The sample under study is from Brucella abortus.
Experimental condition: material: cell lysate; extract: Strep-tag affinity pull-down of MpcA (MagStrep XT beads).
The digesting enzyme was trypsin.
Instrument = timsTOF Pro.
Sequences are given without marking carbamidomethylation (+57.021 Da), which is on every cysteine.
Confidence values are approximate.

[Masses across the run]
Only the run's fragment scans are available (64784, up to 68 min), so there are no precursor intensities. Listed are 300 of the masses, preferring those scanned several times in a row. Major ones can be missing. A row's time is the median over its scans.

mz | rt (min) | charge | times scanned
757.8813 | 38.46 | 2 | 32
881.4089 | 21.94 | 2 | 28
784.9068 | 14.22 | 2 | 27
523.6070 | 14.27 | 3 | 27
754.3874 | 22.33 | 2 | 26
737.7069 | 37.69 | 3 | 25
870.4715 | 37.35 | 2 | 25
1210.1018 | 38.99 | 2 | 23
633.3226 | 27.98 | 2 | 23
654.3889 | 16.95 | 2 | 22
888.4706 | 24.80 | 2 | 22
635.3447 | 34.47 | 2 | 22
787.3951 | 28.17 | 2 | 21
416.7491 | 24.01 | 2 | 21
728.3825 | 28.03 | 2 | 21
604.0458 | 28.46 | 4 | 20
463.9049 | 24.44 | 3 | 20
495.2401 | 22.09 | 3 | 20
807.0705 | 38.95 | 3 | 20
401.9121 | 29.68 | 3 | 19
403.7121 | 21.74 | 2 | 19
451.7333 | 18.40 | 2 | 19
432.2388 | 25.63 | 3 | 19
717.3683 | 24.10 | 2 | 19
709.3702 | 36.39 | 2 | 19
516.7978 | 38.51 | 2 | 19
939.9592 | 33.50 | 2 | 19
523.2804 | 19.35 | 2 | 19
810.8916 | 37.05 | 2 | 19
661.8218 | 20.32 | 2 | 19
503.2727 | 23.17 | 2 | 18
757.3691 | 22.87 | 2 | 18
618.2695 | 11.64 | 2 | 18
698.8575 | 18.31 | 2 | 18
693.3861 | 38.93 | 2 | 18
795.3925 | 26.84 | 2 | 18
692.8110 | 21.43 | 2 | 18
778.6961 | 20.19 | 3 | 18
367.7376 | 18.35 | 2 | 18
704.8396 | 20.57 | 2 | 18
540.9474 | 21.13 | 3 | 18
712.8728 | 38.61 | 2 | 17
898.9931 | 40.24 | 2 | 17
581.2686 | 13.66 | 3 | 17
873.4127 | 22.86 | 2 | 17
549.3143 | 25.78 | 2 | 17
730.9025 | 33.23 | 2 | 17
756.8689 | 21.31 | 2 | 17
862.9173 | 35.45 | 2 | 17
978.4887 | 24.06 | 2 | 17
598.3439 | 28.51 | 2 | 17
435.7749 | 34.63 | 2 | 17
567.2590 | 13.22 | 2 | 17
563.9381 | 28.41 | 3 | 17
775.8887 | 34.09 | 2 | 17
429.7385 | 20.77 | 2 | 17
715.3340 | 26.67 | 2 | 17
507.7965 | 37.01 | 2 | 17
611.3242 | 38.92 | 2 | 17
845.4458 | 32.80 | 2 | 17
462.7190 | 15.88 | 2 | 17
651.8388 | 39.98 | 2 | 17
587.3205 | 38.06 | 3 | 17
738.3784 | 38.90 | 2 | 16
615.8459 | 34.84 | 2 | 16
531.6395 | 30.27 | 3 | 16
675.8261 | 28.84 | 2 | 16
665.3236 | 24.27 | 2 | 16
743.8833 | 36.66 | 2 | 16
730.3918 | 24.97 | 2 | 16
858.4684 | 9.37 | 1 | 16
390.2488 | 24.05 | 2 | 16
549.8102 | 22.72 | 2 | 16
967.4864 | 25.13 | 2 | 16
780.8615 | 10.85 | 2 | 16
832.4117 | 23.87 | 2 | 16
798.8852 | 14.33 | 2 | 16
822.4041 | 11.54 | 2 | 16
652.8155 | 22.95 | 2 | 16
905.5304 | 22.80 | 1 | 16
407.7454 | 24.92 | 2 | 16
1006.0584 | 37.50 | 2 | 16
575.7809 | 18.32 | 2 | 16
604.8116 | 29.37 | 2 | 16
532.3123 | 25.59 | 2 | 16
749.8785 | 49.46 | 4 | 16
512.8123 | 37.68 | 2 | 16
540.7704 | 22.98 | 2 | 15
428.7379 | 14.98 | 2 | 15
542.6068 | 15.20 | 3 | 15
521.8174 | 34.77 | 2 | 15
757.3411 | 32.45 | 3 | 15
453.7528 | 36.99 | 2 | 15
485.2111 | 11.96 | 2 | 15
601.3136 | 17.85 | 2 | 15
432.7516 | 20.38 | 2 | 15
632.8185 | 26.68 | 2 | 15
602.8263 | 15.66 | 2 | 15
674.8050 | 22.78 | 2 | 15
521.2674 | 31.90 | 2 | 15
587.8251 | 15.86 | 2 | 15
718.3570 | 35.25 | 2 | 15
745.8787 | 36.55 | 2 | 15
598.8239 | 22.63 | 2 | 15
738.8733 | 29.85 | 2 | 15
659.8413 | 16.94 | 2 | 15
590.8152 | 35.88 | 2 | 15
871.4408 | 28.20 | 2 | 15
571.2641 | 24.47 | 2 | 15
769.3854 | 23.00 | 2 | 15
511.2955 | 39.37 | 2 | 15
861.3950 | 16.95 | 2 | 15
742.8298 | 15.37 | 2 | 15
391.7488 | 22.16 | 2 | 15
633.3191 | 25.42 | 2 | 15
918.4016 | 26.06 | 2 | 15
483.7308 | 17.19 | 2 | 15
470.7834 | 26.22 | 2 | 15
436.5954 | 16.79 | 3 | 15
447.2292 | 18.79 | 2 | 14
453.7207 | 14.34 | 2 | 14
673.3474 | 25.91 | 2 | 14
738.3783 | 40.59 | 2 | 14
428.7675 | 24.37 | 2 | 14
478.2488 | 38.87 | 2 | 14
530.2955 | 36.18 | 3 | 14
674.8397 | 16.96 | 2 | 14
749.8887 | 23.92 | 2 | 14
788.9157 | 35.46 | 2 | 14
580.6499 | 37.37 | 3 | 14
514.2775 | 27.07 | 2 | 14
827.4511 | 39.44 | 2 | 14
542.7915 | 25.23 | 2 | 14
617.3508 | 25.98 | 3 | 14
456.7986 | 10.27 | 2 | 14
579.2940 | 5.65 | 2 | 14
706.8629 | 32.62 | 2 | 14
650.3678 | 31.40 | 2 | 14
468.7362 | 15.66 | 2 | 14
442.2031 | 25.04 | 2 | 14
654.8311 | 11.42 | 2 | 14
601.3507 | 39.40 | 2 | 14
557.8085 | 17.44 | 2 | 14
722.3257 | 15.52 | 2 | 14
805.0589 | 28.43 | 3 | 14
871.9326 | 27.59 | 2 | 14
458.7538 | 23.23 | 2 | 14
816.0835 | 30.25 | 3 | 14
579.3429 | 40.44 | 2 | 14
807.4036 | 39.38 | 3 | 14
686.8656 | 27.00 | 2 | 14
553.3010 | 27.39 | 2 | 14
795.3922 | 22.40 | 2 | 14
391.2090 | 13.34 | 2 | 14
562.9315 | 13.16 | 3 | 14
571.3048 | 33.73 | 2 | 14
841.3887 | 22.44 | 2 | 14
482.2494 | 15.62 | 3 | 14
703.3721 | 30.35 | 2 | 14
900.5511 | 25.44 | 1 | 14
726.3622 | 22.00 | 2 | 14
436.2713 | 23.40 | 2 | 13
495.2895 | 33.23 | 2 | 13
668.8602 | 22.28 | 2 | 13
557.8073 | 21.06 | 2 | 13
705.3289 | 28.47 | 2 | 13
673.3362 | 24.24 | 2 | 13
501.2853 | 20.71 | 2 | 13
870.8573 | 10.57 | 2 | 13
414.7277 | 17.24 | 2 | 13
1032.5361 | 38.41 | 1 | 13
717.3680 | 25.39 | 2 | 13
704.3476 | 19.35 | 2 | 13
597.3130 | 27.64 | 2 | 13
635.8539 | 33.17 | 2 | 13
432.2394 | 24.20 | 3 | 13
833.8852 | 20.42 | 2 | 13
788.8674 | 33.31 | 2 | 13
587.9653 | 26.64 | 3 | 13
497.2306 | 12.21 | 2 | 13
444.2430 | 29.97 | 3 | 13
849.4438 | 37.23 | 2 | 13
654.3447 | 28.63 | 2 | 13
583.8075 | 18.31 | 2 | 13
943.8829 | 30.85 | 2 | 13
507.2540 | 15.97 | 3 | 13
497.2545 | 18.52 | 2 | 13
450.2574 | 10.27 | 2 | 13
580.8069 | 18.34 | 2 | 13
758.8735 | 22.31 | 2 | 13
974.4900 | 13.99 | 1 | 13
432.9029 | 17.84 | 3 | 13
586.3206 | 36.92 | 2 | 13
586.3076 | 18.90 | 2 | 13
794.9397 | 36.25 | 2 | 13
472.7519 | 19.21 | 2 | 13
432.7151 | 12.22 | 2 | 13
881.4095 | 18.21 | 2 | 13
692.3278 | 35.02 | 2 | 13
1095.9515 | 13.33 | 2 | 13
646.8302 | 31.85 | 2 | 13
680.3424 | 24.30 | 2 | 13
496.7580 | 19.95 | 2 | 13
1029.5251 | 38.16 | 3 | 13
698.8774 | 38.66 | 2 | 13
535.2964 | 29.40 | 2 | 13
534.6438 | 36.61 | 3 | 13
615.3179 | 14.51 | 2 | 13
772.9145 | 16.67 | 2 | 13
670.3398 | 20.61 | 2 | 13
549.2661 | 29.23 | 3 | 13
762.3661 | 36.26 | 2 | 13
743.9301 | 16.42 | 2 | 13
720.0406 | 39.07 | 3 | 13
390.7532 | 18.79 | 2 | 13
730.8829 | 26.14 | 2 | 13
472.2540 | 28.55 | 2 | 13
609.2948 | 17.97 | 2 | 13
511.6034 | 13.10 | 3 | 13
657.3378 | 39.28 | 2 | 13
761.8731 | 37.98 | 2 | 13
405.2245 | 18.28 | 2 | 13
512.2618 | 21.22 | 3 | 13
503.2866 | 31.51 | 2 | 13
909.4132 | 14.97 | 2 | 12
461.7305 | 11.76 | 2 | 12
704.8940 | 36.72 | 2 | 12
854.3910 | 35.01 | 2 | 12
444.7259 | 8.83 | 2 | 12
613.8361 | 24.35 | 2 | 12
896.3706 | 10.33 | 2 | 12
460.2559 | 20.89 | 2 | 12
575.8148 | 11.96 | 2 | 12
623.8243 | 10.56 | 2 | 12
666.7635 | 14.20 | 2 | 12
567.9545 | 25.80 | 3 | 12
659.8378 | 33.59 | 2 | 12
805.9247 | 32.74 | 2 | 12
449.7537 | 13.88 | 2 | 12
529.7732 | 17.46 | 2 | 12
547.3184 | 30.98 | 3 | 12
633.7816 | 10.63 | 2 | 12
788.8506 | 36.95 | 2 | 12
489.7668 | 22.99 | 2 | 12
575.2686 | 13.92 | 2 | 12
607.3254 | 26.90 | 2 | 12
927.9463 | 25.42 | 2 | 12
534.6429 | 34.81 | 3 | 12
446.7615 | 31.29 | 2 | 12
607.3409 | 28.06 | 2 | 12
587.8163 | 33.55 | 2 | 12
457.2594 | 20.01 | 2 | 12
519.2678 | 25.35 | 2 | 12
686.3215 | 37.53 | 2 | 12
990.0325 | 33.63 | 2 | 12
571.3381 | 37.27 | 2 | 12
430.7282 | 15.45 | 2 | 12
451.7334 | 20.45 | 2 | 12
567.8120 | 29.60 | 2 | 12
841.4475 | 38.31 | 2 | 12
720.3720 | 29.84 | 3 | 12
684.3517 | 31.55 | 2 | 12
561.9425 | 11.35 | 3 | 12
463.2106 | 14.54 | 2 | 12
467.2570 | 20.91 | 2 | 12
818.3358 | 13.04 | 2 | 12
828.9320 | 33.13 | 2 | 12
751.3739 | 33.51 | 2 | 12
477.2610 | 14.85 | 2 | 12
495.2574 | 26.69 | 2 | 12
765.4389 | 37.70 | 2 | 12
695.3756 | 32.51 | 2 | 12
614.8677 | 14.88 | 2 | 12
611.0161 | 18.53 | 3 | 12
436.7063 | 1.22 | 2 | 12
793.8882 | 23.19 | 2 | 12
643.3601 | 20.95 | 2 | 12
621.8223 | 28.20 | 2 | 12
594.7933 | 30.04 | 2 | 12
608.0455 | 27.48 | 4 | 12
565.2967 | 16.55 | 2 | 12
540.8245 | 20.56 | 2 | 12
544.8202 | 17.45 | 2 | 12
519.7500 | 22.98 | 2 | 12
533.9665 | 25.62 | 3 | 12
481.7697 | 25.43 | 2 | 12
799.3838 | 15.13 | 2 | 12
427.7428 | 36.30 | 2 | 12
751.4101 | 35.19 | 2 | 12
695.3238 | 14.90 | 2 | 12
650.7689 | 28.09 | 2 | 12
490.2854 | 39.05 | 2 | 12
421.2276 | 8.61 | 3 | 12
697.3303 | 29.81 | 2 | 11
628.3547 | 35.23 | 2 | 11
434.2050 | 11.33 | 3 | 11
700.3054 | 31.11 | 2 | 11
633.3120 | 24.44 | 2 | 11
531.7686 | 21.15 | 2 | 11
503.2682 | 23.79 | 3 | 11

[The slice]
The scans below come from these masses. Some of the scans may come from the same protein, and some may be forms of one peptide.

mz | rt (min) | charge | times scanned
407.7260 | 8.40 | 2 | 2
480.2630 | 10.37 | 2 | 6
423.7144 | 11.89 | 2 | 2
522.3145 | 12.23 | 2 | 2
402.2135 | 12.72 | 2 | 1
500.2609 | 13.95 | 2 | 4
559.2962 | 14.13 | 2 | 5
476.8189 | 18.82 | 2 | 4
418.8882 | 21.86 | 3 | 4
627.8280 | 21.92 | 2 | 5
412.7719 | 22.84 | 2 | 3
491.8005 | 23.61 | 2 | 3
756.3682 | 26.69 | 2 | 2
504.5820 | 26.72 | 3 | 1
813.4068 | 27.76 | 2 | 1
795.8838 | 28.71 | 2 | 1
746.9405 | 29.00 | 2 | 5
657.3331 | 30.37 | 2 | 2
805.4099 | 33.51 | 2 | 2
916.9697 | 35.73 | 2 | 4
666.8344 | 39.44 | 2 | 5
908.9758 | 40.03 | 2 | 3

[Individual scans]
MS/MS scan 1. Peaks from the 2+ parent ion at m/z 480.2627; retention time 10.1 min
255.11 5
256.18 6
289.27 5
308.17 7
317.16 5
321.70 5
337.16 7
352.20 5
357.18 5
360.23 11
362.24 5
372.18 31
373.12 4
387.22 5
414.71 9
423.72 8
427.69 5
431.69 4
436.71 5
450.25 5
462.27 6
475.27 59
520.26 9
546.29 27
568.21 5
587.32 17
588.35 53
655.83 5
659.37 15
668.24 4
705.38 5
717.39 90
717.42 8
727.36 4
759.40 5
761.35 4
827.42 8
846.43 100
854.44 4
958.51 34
Explained peaks: 475.27: y4; 588.35: y5; 717.39: y6; 846.43: y7; 423.72: y7²⁺; 372.18: b3
Candidates, best first:
#1 IEEIDGKR | 99%

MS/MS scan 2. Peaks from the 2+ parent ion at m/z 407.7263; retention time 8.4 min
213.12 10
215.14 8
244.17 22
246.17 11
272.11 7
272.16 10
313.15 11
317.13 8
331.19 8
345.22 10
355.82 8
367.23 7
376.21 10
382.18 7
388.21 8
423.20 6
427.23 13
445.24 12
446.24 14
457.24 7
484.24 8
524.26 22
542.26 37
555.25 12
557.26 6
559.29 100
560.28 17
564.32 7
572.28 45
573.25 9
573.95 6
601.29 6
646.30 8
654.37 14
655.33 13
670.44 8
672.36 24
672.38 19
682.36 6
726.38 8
Explained peaks: 244.17: y2; 388.21: y4; 445.24: y5; 559.29: y6; 672.38: y7; 427.23: b5; 542.26: y6-NH3; 654.37: y7-H2O; 655.33: y7-NH3; 726.38: y8-NH3
Candidates, best first:
#1 AALNGGSPK | 99%

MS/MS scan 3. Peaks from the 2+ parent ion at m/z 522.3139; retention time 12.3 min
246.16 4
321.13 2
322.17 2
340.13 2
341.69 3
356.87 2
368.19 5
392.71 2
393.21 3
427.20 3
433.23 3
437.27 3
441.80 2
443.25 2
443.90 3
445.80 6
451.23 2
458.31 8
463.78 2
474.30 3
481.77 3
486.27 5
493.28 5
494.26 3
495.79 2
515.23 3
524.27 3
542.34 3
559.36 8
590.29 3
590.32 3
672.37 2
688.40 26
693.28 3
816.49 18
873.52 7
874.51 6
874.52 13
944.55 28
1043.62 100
Explained peaks: 246.16: y2; 458.31: y4; 559.36: y5; 688.40: y6; 816.49: y7; 873.52: y8; 437.27: y8²⁺; 944.55: y9; 542.34: y5-NH3; 463.78: y9-H2O²⁺; 341.69: b7-NH3²⁺; 1043.62: parent
Candidates, best first:
#1 VAGKETLVAR | 99%

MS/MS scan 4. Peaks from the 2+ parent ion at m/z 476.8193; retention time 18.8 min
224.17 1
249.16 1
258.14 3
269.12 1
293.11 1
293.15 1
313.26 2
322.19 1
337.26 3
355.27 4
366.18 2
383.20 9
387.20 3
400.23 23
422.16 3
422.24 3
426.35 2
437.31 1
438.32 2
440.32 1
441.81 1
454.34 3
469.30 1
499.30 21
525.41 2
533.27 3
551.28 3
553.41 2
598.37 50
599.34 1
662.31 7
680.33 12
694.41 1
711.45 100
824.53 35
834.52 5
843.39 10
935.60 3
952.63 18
Explained peaks: 400.23: y3; 499.30: y4; 598.37: y5; 711.45: y6; 824.53: y7; 355.27: b3; 454.34: b4; 383.20: y3-NH3; 224.17: b2-H2O; 337.26: b3-H2O; 437.31: b4-NH3; 426.35: a4; 952.63: parent
Candidates, best first:
#1 KIIVVPQR | 99%

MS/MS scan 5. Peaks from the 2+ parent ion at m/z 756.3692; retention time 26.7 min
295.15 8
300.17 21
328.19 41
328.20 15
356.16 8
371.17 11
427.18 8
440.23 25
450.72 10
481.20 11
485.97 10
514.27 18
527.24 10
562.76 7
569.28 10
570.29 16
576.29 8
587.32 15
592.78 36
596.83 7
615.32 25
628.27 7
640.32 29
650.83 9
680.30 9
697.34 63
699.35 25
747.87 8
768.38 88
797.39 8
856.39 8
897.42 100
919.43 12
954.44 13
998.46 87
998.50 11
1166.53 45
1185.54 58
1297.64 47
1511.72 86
Explained peaks: 440.23: y4; 569.28: y5; 640.32: y6; 697.34: y7; 768.38: y8; 897.42: y9; 998.46: y10; 592.78: y11²⁺; 1297.64: y12; 328.19: b3; 514.27: b4; 615.32: b5; 295.15: y2-NH3; 680.30: y7-NH3; 1166.53: y11-H2O; 797.39: b7-H2O; 587.32: a5; 1511.72: parent; 300.17: int(IW)
Candidates, best first:
#1 DVIWTEAGAEGAHR | 99%

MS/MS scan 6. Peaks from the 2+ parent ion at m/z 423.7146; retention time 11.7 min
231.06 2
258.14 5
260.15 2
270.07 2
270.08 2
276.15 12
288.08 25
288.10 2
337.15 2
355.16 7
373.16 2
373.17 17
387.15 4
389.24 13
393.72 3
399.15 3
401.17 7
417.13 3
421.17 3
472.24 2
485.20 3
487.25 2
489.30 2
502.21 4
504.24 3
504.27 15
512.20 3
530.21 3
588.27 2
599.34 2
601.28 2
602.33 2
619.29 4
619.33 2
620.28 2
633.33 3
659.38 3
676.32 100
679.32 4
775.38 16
Explained peaks: 276.15: y2; 389.24: y3; 504.27: y4; 619.29: y5; 676.32: y6; 775.38: y7; 258.14: y2-H2O; 601.28: y5-H2O; 288.08: int(GDD); 387.15: int(VGDD); 401.17: int(GDDI)
Candidates, best first:
#1 AVGDDIEK | 99%

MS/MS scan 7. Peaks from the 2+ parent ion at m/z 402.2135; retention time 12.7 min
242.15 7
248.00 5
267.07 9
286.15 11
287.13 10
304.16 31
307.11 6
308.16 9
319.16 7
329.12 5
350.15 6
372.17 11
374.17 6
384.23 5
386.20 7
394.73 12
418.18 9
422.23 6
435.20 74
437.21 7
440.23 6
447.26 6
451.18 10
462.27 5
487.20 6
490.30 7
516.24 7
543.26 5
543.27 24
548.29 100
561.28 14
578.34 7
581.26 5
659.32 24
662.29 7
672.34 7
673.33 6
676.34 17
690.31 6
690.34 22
Compared with scan 1, the neutral mass is about 156.10 Da lighter. Shared peaks include scan 1's b3. Moved by the same mass: that scan's y4 to 319.16 (y3 here), y6 to 561.28 (y5 here), y7 to 690.34 (y6 here).
Explained peaks: 319.16: y3; 561.28: y5; 690.34: y6; 372.17: b3; 543.27: y5-H2O
Candidates, best first:
#1 IEEIDGK | 90%

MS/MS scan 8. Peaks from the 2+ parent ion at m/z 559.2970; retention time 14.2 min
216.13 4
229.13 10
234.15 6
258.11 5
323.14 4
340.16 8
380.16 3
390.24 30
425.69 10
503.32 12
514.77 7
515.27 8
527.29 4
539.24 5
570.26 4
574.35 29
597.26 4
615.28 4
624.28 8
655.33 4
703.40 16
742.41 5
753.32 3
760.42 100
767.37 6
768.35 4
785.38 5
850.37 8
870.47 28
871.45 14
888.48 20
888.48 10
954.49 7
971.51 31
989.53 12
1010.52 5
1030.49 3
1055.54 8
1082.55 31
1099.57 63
Explained peaks: 234.15: y2; 390.24: y4; 503.32: y5; 574.35: y6; 703.40: y7; 760.42: y8; 888.48: y9; 989.53: y10; 615.28: b7; 785.38: b9; 216.13: y2-H2O; 742.41: y8-H2O; 870.47: y9-H2O; 871.45: y9-NH3; 971.51: y10-H2O; 514.77: y11-H2O²⁺; 340.16: b4-H2O; 767.37: b9-H2O; 768.35: b9-NH3; 258.11: int(GEA); 515.27: y11-H2O²⁺ iso1
Candidates, best first:
#1 AGTQGEALGVSK | 99%

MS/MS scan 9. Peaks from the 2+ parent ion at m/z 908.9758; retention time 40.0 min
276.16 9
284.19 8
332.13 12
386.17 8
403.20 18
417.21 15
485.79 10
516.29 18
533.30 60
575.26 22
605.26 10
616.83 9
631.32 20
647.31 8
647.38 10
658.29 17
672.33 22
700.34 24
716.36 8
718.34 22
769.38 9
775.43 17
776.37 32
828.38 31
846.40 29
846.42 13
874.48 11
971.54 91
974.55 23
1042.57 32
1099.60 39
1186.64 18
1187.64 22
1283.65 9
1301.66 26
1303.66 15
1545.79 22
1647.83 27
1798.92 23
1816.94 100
Explained peaks: 276.16: y2; 533.30: y5; 775.43: y7; 874.48: y8; 971.54: y9; 1042.57: y10; 1099.60: y11; 1186.64: y12; 1301.66: y13; 1545.79: y15; 403.20: b4; 516.29: b5; 631.32: b6; 718.34: b7; 846.40: b9; 1283.65: y13-H2O; 700.34: b7-H2O; 828.38: b9-H2O; 1816.94: parent; 417.21: int(ATML); 1187.64: y12 iso1
Candidates, best first:
#1 VATMLDSGAPVEIGSIEK | 99%

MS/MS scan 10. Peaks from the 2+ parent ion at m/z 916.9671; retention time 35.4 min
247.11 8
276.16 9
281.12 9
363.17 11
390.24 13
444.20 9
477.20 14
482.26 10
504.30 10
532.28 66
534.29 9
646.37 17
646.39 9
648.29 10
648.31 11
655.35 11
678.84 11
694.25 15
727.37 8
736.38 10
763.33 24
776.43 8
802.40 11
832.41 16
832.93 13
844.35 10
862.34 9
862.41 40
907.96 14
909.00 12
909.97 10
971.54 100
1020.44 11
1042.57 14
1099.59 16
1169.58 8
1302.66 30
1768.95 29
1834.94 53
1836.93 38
Compared with scan 9, this peptide measures about 15.98 Da heavier. The peaks in common include that scan's y2, y9, y10 and y11. Shifted by that mass: scan 9's b5 to 532.28.
Explained peaks: 276.16: y2; 646.37: y6; 971.54: y9; 1042.57: y10; 1099.59: y11; 532.28: b5; 862.41: b9; 727.37: b8-CH4SO; 907.96: parent-H2O²⁺; 477.20: int(TM(ox)LD)
Candidates, best first:
#1 VATM(ox)LDSGAPVEIGSIEK | 90%

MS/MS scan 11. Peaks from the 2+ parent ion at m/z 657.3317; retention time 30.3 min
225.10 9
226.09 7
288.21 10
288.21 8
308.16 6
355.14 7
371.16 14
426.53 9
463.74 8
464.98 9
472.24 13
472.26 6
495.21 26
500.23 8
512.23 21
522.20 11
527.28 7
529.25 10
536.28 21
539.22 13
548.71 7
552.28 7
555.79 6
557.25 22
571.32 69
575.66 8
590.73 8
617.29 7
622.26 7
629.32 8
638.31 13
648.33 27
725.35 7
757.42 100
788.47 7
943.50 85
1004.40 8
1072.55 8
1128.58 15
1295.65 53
Explained peaks: 288.21: y2; 571.32: y5; 757.42: y7; 943.50: y8; 472.26: y8²⁺; 536.28: y9²⁺; 1128.58: y10; 557.25: b5; 463.74: y8-NH3²⁺; 527.28: y9-H2O²⁺; 555.79: y10-H2O²⁺; 225.10: b3-H2O; 226.09: b3-NH3; 638.31: b6-H2O; 725.35: b7-H2O; 529.25: a5; 648.33: parent-H2O²⁺; 371.16: int(SPAD)
Candidates, best first:
#1 ANGQWVSPADIR | 99%

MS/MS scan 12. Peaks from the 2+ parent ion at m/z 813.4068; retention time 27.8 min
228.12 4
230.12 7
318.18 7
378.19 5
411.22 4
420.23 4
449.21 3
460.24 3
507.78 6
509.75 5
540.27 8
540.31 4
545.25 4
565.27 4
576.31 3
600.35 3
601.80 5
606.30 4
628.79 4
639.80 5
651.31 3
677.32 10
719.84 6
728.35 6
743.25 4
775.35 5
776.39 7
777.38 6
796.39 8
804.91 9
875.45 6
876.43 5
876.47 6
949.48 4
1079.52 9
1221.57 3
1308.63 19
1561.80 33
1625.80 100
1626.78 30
Explained peaks: 411.22: y3; 540.27: y4; 677.32: y5; 776.39: y6; 875.45: y7; 1079.52: y9; 1308.63: y11; 728.35: y12²⁺; 318.18: b3; 949.48: b9; 719.84: y12-NH3²⁺; 1625.80: parent
Candidates, best first:
#1 GLFTQGM(ox)VVHETYK | 99%

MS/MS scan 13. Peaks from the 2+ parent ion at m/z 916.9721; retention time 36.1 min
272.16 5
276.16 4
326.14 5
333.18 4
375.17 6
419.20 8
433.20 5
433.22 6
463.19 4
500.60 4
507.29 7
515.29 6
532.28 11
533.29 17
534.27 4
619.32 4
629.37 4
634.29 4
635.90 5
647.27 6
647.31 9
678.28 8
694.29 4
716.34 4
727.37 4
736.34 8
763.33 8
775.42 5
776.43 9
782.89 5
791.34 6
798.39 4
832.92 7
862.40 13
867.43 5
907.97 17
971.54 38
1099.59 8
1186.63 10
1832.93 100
Same precursor as scan 10. Shared peaks include scan 10's b5, b9, y2, y9 and y11.
Explained peaks: 276.16: y2; 533.29: y5; 775.42: y7; 971.54: y9; 1099.59: y11; 1186.63: y12; 867.43: y17²⁺; 272.16: b3; 419.20: b4; 532.28: b5; 647.31: b6; 862.40: b9; 515.29: y5-H2O; 716.34: b7-H2O; 798.39: b9-CH4SO; 907.97: parent-H2O²⁺; 1832.93: parent
Candidates, best first:
#1 VATM(ox)LDSGAPVEIGSIEK | 99%

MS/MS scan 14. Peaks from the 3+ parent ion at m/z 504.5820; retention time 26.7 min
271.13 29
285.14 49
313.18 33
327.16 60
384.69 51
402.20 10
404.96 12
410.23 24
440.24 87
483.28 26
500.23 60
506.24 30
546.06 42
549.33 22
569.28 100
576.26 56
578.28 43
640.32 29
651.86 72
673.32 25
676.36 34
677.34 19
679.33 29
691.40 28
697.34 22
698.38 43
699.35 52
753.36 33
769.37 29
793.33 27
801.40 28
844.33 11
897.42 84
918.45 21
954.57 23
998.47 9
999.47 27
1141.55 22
Same neutral mass as scan 5, at another charge and at about the same time. Shared peaks include scan 5's y4, y5, y6, y7, y9 and y10.
Explained peaks: 440.24: y4; 569.28: y5; 285.14: y5²⁺; 640.32: y6; 697.34: y7; 384.69: y8²⁺; 897.42: y9; 998.47: y10; 679.33: y7-H2O
Candidates, best first:
#1 DVIWTEAGAEGAHR | 99%

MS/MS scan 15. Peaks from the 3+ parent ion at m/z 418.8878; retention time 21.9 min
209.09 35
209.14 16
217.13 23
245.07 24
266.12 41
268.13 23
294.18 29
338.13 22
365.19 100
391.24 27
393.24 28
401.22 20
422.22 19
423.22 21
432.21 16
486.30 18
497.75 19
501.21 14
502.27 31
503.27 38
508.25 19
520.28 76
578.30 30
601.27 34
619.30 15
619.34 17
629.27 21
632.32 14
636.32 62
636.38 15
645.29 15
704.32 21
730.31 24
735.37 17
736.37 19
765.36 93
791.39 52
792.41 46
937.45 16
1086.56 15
Explained peaks: 294.18: y2; 520.28: y4; 791.39: y7; 578.30: y11²⁺; 365.19: b4; 735.37: b8; 502.27: y4-H2O; 503.27: b6-H2O; 266.12: int(AGH)
Candidates, best first:
#1 VAGHVGVDEPFK | 85%

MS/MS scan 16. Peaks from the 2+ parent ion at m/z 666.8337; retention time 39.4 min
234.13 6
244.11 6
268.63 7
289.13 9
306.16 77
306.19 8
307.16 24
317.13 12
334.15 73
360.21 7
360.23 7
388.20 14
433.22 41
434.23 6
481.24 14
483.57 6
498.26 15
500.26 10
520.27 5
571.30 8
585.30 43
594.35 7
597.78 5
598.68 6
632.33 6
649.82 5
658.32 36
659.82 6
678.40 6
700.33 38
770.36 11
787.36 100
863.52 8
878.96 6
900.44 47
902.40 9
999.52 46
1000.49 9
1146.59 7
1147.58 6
Explained peaks: 498.26: y4; 585.30: y5; 700.33: y6; 787.36: y7; 900.44: y8; 999.52: y9; 500.26: y9²⁺; 1146.59: y10; 334.15: b2; 433.22: b3; 481.24: y4-NH3; 306.16: a2; 658.32: parent-NH3²⁺; 360.23: int(FVL)
Candidates, best first:
#1 WFVLSDSPPER | 99%

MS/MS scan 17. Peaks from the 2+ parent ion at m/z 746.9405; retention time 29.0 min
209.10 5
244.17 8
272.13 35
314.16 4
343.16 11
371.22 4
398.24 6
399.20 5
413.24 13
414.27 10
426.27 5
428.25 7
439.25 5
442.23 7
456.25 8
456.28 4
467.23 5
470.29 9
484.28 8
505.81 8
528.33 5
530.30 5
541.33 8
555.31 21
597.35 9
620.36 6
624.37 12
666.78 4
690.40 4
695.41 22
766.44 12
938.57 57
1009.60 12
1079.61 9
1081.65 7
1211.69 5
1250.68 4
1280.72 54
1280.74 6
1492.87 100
Explained peaks: 244.17: y2; 414.27: y4; 938.57: y9; 1009.60: y10; 1280.72: y13; 690.40: y14²⁺; 413.24: b4; 484.28: b5; 555.31: b6; 1079.61: b11; 456.28: a5; 1492.87: parent; 272.13: int(AEA); 343.16: int(AEAA); 428.25: int(ALKD); 624.37: int(PALKDV)
Candidates, best first:
#1 LVAEAAPALKDVAPK | 99%

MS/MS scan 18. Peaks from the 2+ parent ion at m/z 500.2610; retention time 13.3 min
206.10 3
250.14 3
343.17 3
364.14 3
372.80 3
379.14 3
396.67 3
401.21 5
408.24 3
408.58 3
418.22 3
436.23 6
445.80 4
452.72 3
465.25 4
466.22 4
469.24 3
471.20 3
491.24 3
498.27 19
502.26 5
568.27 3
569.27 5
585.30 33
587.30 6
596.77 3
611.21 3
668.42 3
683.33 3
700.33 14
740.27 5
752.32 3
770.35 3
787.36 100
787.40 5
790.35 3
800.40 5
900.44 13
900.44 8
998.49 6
Against scan 16, this peptide measures about 333.15 Da lighter. Shared peaks include scan 16's y4, y5, y6, y7 and y8.
Explained peaks: 401.21: y3; 498.27: y4; 585.30: y5; 700.33: y6; 787.36: y7; 900.44: y8; 502.26: b5; 568.27: y5-NH3
Candidates, best first:
#1 VLSDSPPER | 99%

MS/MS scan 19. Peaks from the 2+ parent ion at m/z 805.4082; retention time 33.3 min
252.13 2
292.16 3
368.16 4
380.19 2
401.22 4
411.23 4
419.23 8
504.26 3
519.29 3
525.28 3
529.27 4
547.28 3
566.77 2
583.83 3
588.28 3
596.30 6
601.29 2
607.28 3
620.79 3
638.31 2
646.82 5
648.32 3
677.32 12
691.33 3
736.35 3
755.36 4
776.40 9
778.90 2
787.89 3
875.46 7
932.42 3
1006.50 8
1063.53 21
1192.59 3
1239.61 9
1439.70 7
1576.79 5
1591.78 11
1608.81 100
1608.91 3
Against scan 12, this peptide measures about 16.00 Da lighter. Shared peaks include scan 12's y3, y5, y6 and y7. Shifted by that mass: that scan's y9 to 1063.53.
Explained peaks: 411.23: y3; 677.32: y5; 776.40: y6; 875.46: y7; 1006.50: y8; 1063.53: y9; 596.30: y10²⁺; 646.82: y11²⁺; 1439.70: y12; 419.23: b4; 547.28: b5; 638.31: y11-NH3²⁺; 401.22: b4-H2O; 529.27: b5-H2O; 519.29: a5; 368.16: int(HET)
Candidates, best first:
#1 GLFTQGMVVHETYK | 99%

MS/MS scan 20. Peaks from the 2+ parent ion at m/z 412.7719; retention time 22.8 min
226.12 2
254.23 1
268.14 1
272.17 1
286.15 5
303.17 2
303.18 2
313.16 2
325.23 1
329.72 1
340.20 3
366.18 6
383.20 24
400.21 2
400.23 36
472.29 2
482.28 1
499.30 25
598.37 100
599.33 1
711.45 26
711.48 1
Against scan 4, this peptide measures about 128.09 Da lighter. Recurring here: that scan's y3, y4, y5 and y6.
Explained peaks: 303.18: y2; 400.23: y3; 499.30: y4; 598.37: y5; 711.45: y6; 286.15: y2-NH3; 383.20: y3-NH3; 482.28: y4-NH3; 226.12: int(PQ)
Candidates, best first:
#1 IIVVPQR | 99%

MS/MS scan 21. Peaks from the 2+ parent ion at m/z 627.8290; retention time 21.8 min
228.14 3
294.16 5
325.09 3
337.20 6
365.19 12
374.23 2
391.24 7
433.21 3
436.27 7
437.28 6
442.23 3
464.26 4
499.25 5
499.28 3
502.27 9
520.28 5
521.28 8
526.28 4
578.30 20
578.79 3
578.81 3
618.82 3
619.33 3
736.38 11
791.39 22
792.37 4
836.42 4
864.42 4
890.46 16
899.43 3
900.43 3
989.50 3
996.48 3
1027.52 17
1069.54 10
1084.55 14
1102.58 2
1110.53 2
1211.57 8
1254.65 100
The same neutral mass as scan 15, in a different charge state and at about the same time. The peaks in common include that scan's b4, y4, y7 and y11²⁺.
Explained peaks: 391.24: y3; 520.28: y4; 791.39: y7; 890.46: y8; 1027.52: y9; 1084.55: y10; 578.30: y11²⁺; 228.14: b3; 365.19: b4; 464.26: b5; 521.28: b6; 864.42: b9; 502.27: y4-H2O; 337.20: a4; 436.27: a5; 618.82: parent-H2O²⁺; 619.33: parent-NH3²⁺; 1254.65: parent; 294.16: int(GHV)
Candidates, best first:
#1 VAGHVGVDEPFK | 99%

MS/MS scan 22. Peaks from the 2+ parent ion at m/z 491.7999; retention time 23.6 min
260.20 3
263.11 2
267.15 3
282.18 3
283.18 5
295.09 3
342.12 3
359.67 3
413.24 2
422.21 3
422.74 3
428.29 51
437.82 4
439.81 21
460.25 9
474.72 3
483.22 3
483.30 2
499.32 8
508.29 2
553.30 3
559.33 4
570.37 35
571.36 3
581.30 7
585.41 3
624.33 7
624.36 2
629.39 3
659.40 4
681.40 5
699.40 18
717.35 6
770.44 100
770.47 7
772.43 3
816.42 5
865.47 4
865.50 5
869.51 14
Relative to scan 17, the neutral mass is about 510.28 Da lighter. The peaks in common include that scan's b4. Shifted by that mass: scan 17's y9 to 428.29 (y4 here), y10 to 499.32 (y5 here), y13 to 770.44 (y8 here).
Explained peaks: 260.20: y2; 428.29: y4; 499.32: y5; 570.37: y6; 699.40: y7; 770.44: y8; 869.51: y9; 413.24: b4; 681.40: y7-H2O; 282.18: int(PAL)
Candidates, best first:
#1 LVAEAAPALK | 99%

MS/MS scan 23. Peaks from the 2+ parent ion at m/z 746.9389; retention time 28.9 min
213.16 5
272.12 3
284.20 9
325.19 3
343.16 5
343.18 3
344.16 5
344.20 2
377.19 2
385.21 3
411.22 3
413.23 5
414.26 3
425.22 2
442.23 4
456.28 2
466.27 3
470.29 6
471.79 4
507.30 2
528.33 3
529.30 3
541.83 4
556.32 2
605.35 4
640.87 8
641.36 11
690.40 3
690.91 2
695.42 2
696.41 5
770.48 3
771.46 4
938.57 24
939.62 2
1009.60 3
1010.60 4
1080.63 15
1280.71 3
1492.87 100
Same precursor as scan 17 and at about the same time. The peaks in common include that scan's b4, y9, y10, y13 and y14²⁺.
Explained peaks: 529.30: y5; 770.48: y7; 938.57: y9; 1009.60: y10; 1080.63: y11; 605.35: y12²⁺; 1280.71: y13; 640.87: y13²⁺; 690.40: y14²⁺; 213.16: b2; 284.20: b3; 413.23: b4; 466.27: b5-H2O; 1492.87: parent; 272.12: int(AEA); 343.16: int(AEAA); 456.28: int(LKDV)
Candidates, best first:
#1 LVAEAAPALKDVAPK | 99%

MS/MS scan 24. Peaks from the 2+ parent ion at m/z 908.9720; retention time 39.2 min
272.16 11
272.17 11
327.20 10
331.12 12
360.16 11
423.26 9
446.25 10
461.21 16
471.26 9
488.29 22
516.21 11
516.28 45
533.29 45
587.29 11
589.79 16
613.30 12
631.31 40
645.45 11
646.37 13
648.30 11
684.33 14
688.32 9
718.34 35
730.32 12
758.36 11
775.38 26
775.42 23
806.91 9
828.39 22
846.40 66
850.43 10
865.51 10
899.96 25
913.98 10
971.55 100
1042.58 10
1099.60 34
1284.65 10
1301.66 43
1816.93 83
Same precursor as scan 9. The peaks in common include scan 9's b7, b9, y5, y7, y9, y10, y11 and y13.
Explained peaks: 533.29: y5; 646.37: y6; 775.42: y7; 971.55: y9; 1042.58: y10; 1099.60: y11; 1301.66: y13; 272.16: b3; 516.28: b5; 631.31: b6; 718.34: b7; 775.38: b8; 846.40: b9; 1284.65: b13; 850.43: y17-H2O²⁺; 613.30: b6-H2O; 828.39: b9-H2O; 488.29: a5; 899.96: parent-H2O²⁺; 1816.93: parent; 331.12: int(DSGA)
Candidates, best first:
#1 VATMLDSGAPVEIGSIEK | 99%

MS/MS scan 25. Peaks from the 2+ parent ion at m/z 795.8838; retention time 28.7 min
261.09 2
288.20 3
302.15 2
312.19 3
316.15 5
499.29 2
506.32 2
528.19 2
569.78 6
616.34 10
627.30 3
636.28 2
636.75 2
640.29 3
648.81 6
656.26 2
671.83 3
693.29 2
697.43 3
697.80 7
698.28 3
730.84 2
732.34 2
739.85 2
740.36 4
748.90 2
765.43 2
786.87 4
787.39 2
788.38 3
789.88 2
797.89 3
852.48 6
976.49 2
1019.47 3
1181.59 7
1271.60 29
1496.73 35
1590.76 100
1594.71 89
Explained peaks: 616.34: y5; 1271.60: y10; 671.83: y11²⁺; 732.34: b6; 627.30: y10-H2O²⁺; 302.15: b3-H2O; 786.87: parent-H2O²⁺; 1590.76: parent
Candidates, best first:
#1 FTAPWENEPTDRK | 90%

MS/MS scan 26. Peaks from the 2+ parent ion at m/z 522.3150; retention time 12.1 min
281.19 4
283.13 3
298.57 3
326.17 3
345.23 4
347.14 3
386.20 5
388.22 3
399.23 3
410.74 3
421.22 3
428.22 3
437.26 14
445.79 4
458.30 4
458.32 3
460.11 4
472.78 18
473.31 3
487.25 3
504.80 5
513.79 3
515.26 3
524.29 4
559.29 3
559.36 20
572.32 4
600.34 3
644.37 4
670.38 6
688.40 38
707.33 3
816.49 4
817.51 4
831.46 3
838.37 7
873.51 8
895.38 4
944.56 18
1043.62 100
Same precursor as scan 3 and at about the same time. Recurring here: scan 3's y4, y5, y6, y7, y8, y8²⁺ and y9.
Explained peaks: 345.23: y3; 458.30: y4; 559.36: y5; 688.40: y6; 816.49: y7; 873.51: y8; 437.26: y8²⁺; 944.56: y9; 472.78: y9²⁺; 670.38: y6-H2O; 1043.62: parent; 386.20: int(AGKE)
Candidates, best first:
#1 VAGKETLVAR | 99%

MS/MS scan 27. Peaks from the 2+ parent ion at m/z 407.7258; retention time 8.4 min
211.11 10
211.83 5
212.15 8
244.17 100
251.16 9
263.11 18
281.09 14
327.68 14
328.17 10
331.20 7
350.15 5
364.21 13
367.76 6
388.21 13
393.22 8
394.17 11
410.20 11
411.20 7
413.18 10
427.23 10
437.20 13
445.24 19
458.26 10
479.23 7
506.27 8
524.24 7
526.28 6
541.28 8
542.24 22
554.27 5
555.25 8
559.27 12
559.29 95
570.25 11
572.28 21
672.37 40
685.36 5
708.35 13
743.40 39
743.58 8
Same precursor as scan 2 and at about the same time. The peaks in common include scan 2's b5, y2, y4, y5, y6 and y7.
Explained peaks: 244.17: y2; 331.20: y3; 388.21: y4; 445.24: y5; 559.29: y6; 672.37: y7; 743.40: y8; 427.23: b5; 541.28: y6-H2O; 327.68: y7-H2O²⁺; 328.17: y7-NH3²⁺; 410.20: b5-NH3; 554.27: b7-NH3
Candidates, best first:
#1 AALNGGSPK | 99%

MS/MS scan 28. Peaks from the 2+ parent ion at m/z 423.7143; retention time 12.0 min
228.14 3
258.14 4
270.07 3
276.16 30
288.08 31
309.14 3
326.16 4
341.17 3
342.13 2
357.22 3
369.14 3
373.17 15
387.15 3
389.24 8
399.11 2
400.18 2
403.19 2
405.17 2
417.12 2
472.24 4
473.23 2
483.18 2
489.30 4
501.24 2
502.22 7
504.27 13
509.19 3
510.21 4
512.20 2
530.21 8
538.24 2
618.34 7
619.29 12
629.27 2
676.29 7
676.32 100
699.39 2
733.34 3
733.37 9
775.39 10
The same precursor as scan 6 and at about the same time. Recurring here: that scan's y2, y3, y4, y5, y6 and y7.
Explained peaks: 276.16: y2; 389.24: y3; 504.27: y4; 619.29: y5; 676.32: y6; 775.39: y7; 228.14: b3; 258.14: y2-H2O; 288.08: int(GDD)
Candidates, best first:
#1 AVGDDIEK | 99%

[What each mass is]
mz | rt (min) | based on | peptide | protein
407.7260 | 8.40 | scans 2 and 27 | AALNGGSPK | leuS
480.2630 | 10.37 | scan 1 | IEEIDGKR | leuS
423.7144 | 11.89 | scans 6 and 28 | AVGDDIEK | leuS
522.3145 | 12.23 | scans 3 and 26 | VAGKETLVAR | leuS
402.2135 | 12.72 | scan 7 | IEEIDGK | leuS
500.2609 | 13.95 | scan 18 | VLSDSPPER | leuS
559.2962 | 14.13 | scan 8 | AGTQGEALGVSK | leuS
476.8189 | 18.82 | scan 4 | KIIVVPQR | leuS
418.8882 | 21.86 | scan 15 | VAGHVGVDEPFK | leuS
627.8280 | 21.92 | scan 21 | VAGHVGVDEPFK | leuS
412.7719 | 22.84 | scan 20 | IIVVPQR | leuS
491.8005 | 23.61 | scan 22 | LVAEAAPALK | leuS
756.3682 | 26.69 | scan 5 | DVIWTEAGAEGAHR | leuS
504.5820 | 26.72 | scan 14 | DVIWTEAGAEGAHR | leuS
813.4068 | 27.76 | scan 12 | GLFTQGM(ox)VVHETYK | leuS
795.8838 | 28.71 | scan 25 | FTAPWENEPTDRK | leuS
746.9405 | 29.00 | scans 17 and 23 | LVAEAAPALKDVAPK | leuS
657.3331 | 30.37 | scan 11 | ANGQWVSPADIR | leuS
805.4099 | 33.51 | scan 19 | GLFTQGMVVHETYK | leuS
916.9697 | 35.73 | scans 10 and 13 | VATM(ox)LDSGAPVEIGSIEK | leuS
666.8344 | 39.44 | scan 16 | WFVLSDSPPER | leuS
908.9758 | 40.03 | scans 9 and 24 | VATMLDSGAPVEIGSIEK | leuS

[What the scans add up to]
- Scans 1, 2, 3, 4, 5, 6, 7, 8, 9, 10, 11, 12, 13, 14, 15, 16, 17, 18, 19, 20, 21, 22, 23, 24, 25, 26, 27 and 28: 18 peptides of Leucine--tRNA ligase (leuS, Q57B80). These scans cover residues 519-531, 565-628, 653-677, 685-711, 719-726, 793-802 and 855-871 of its 877 residues.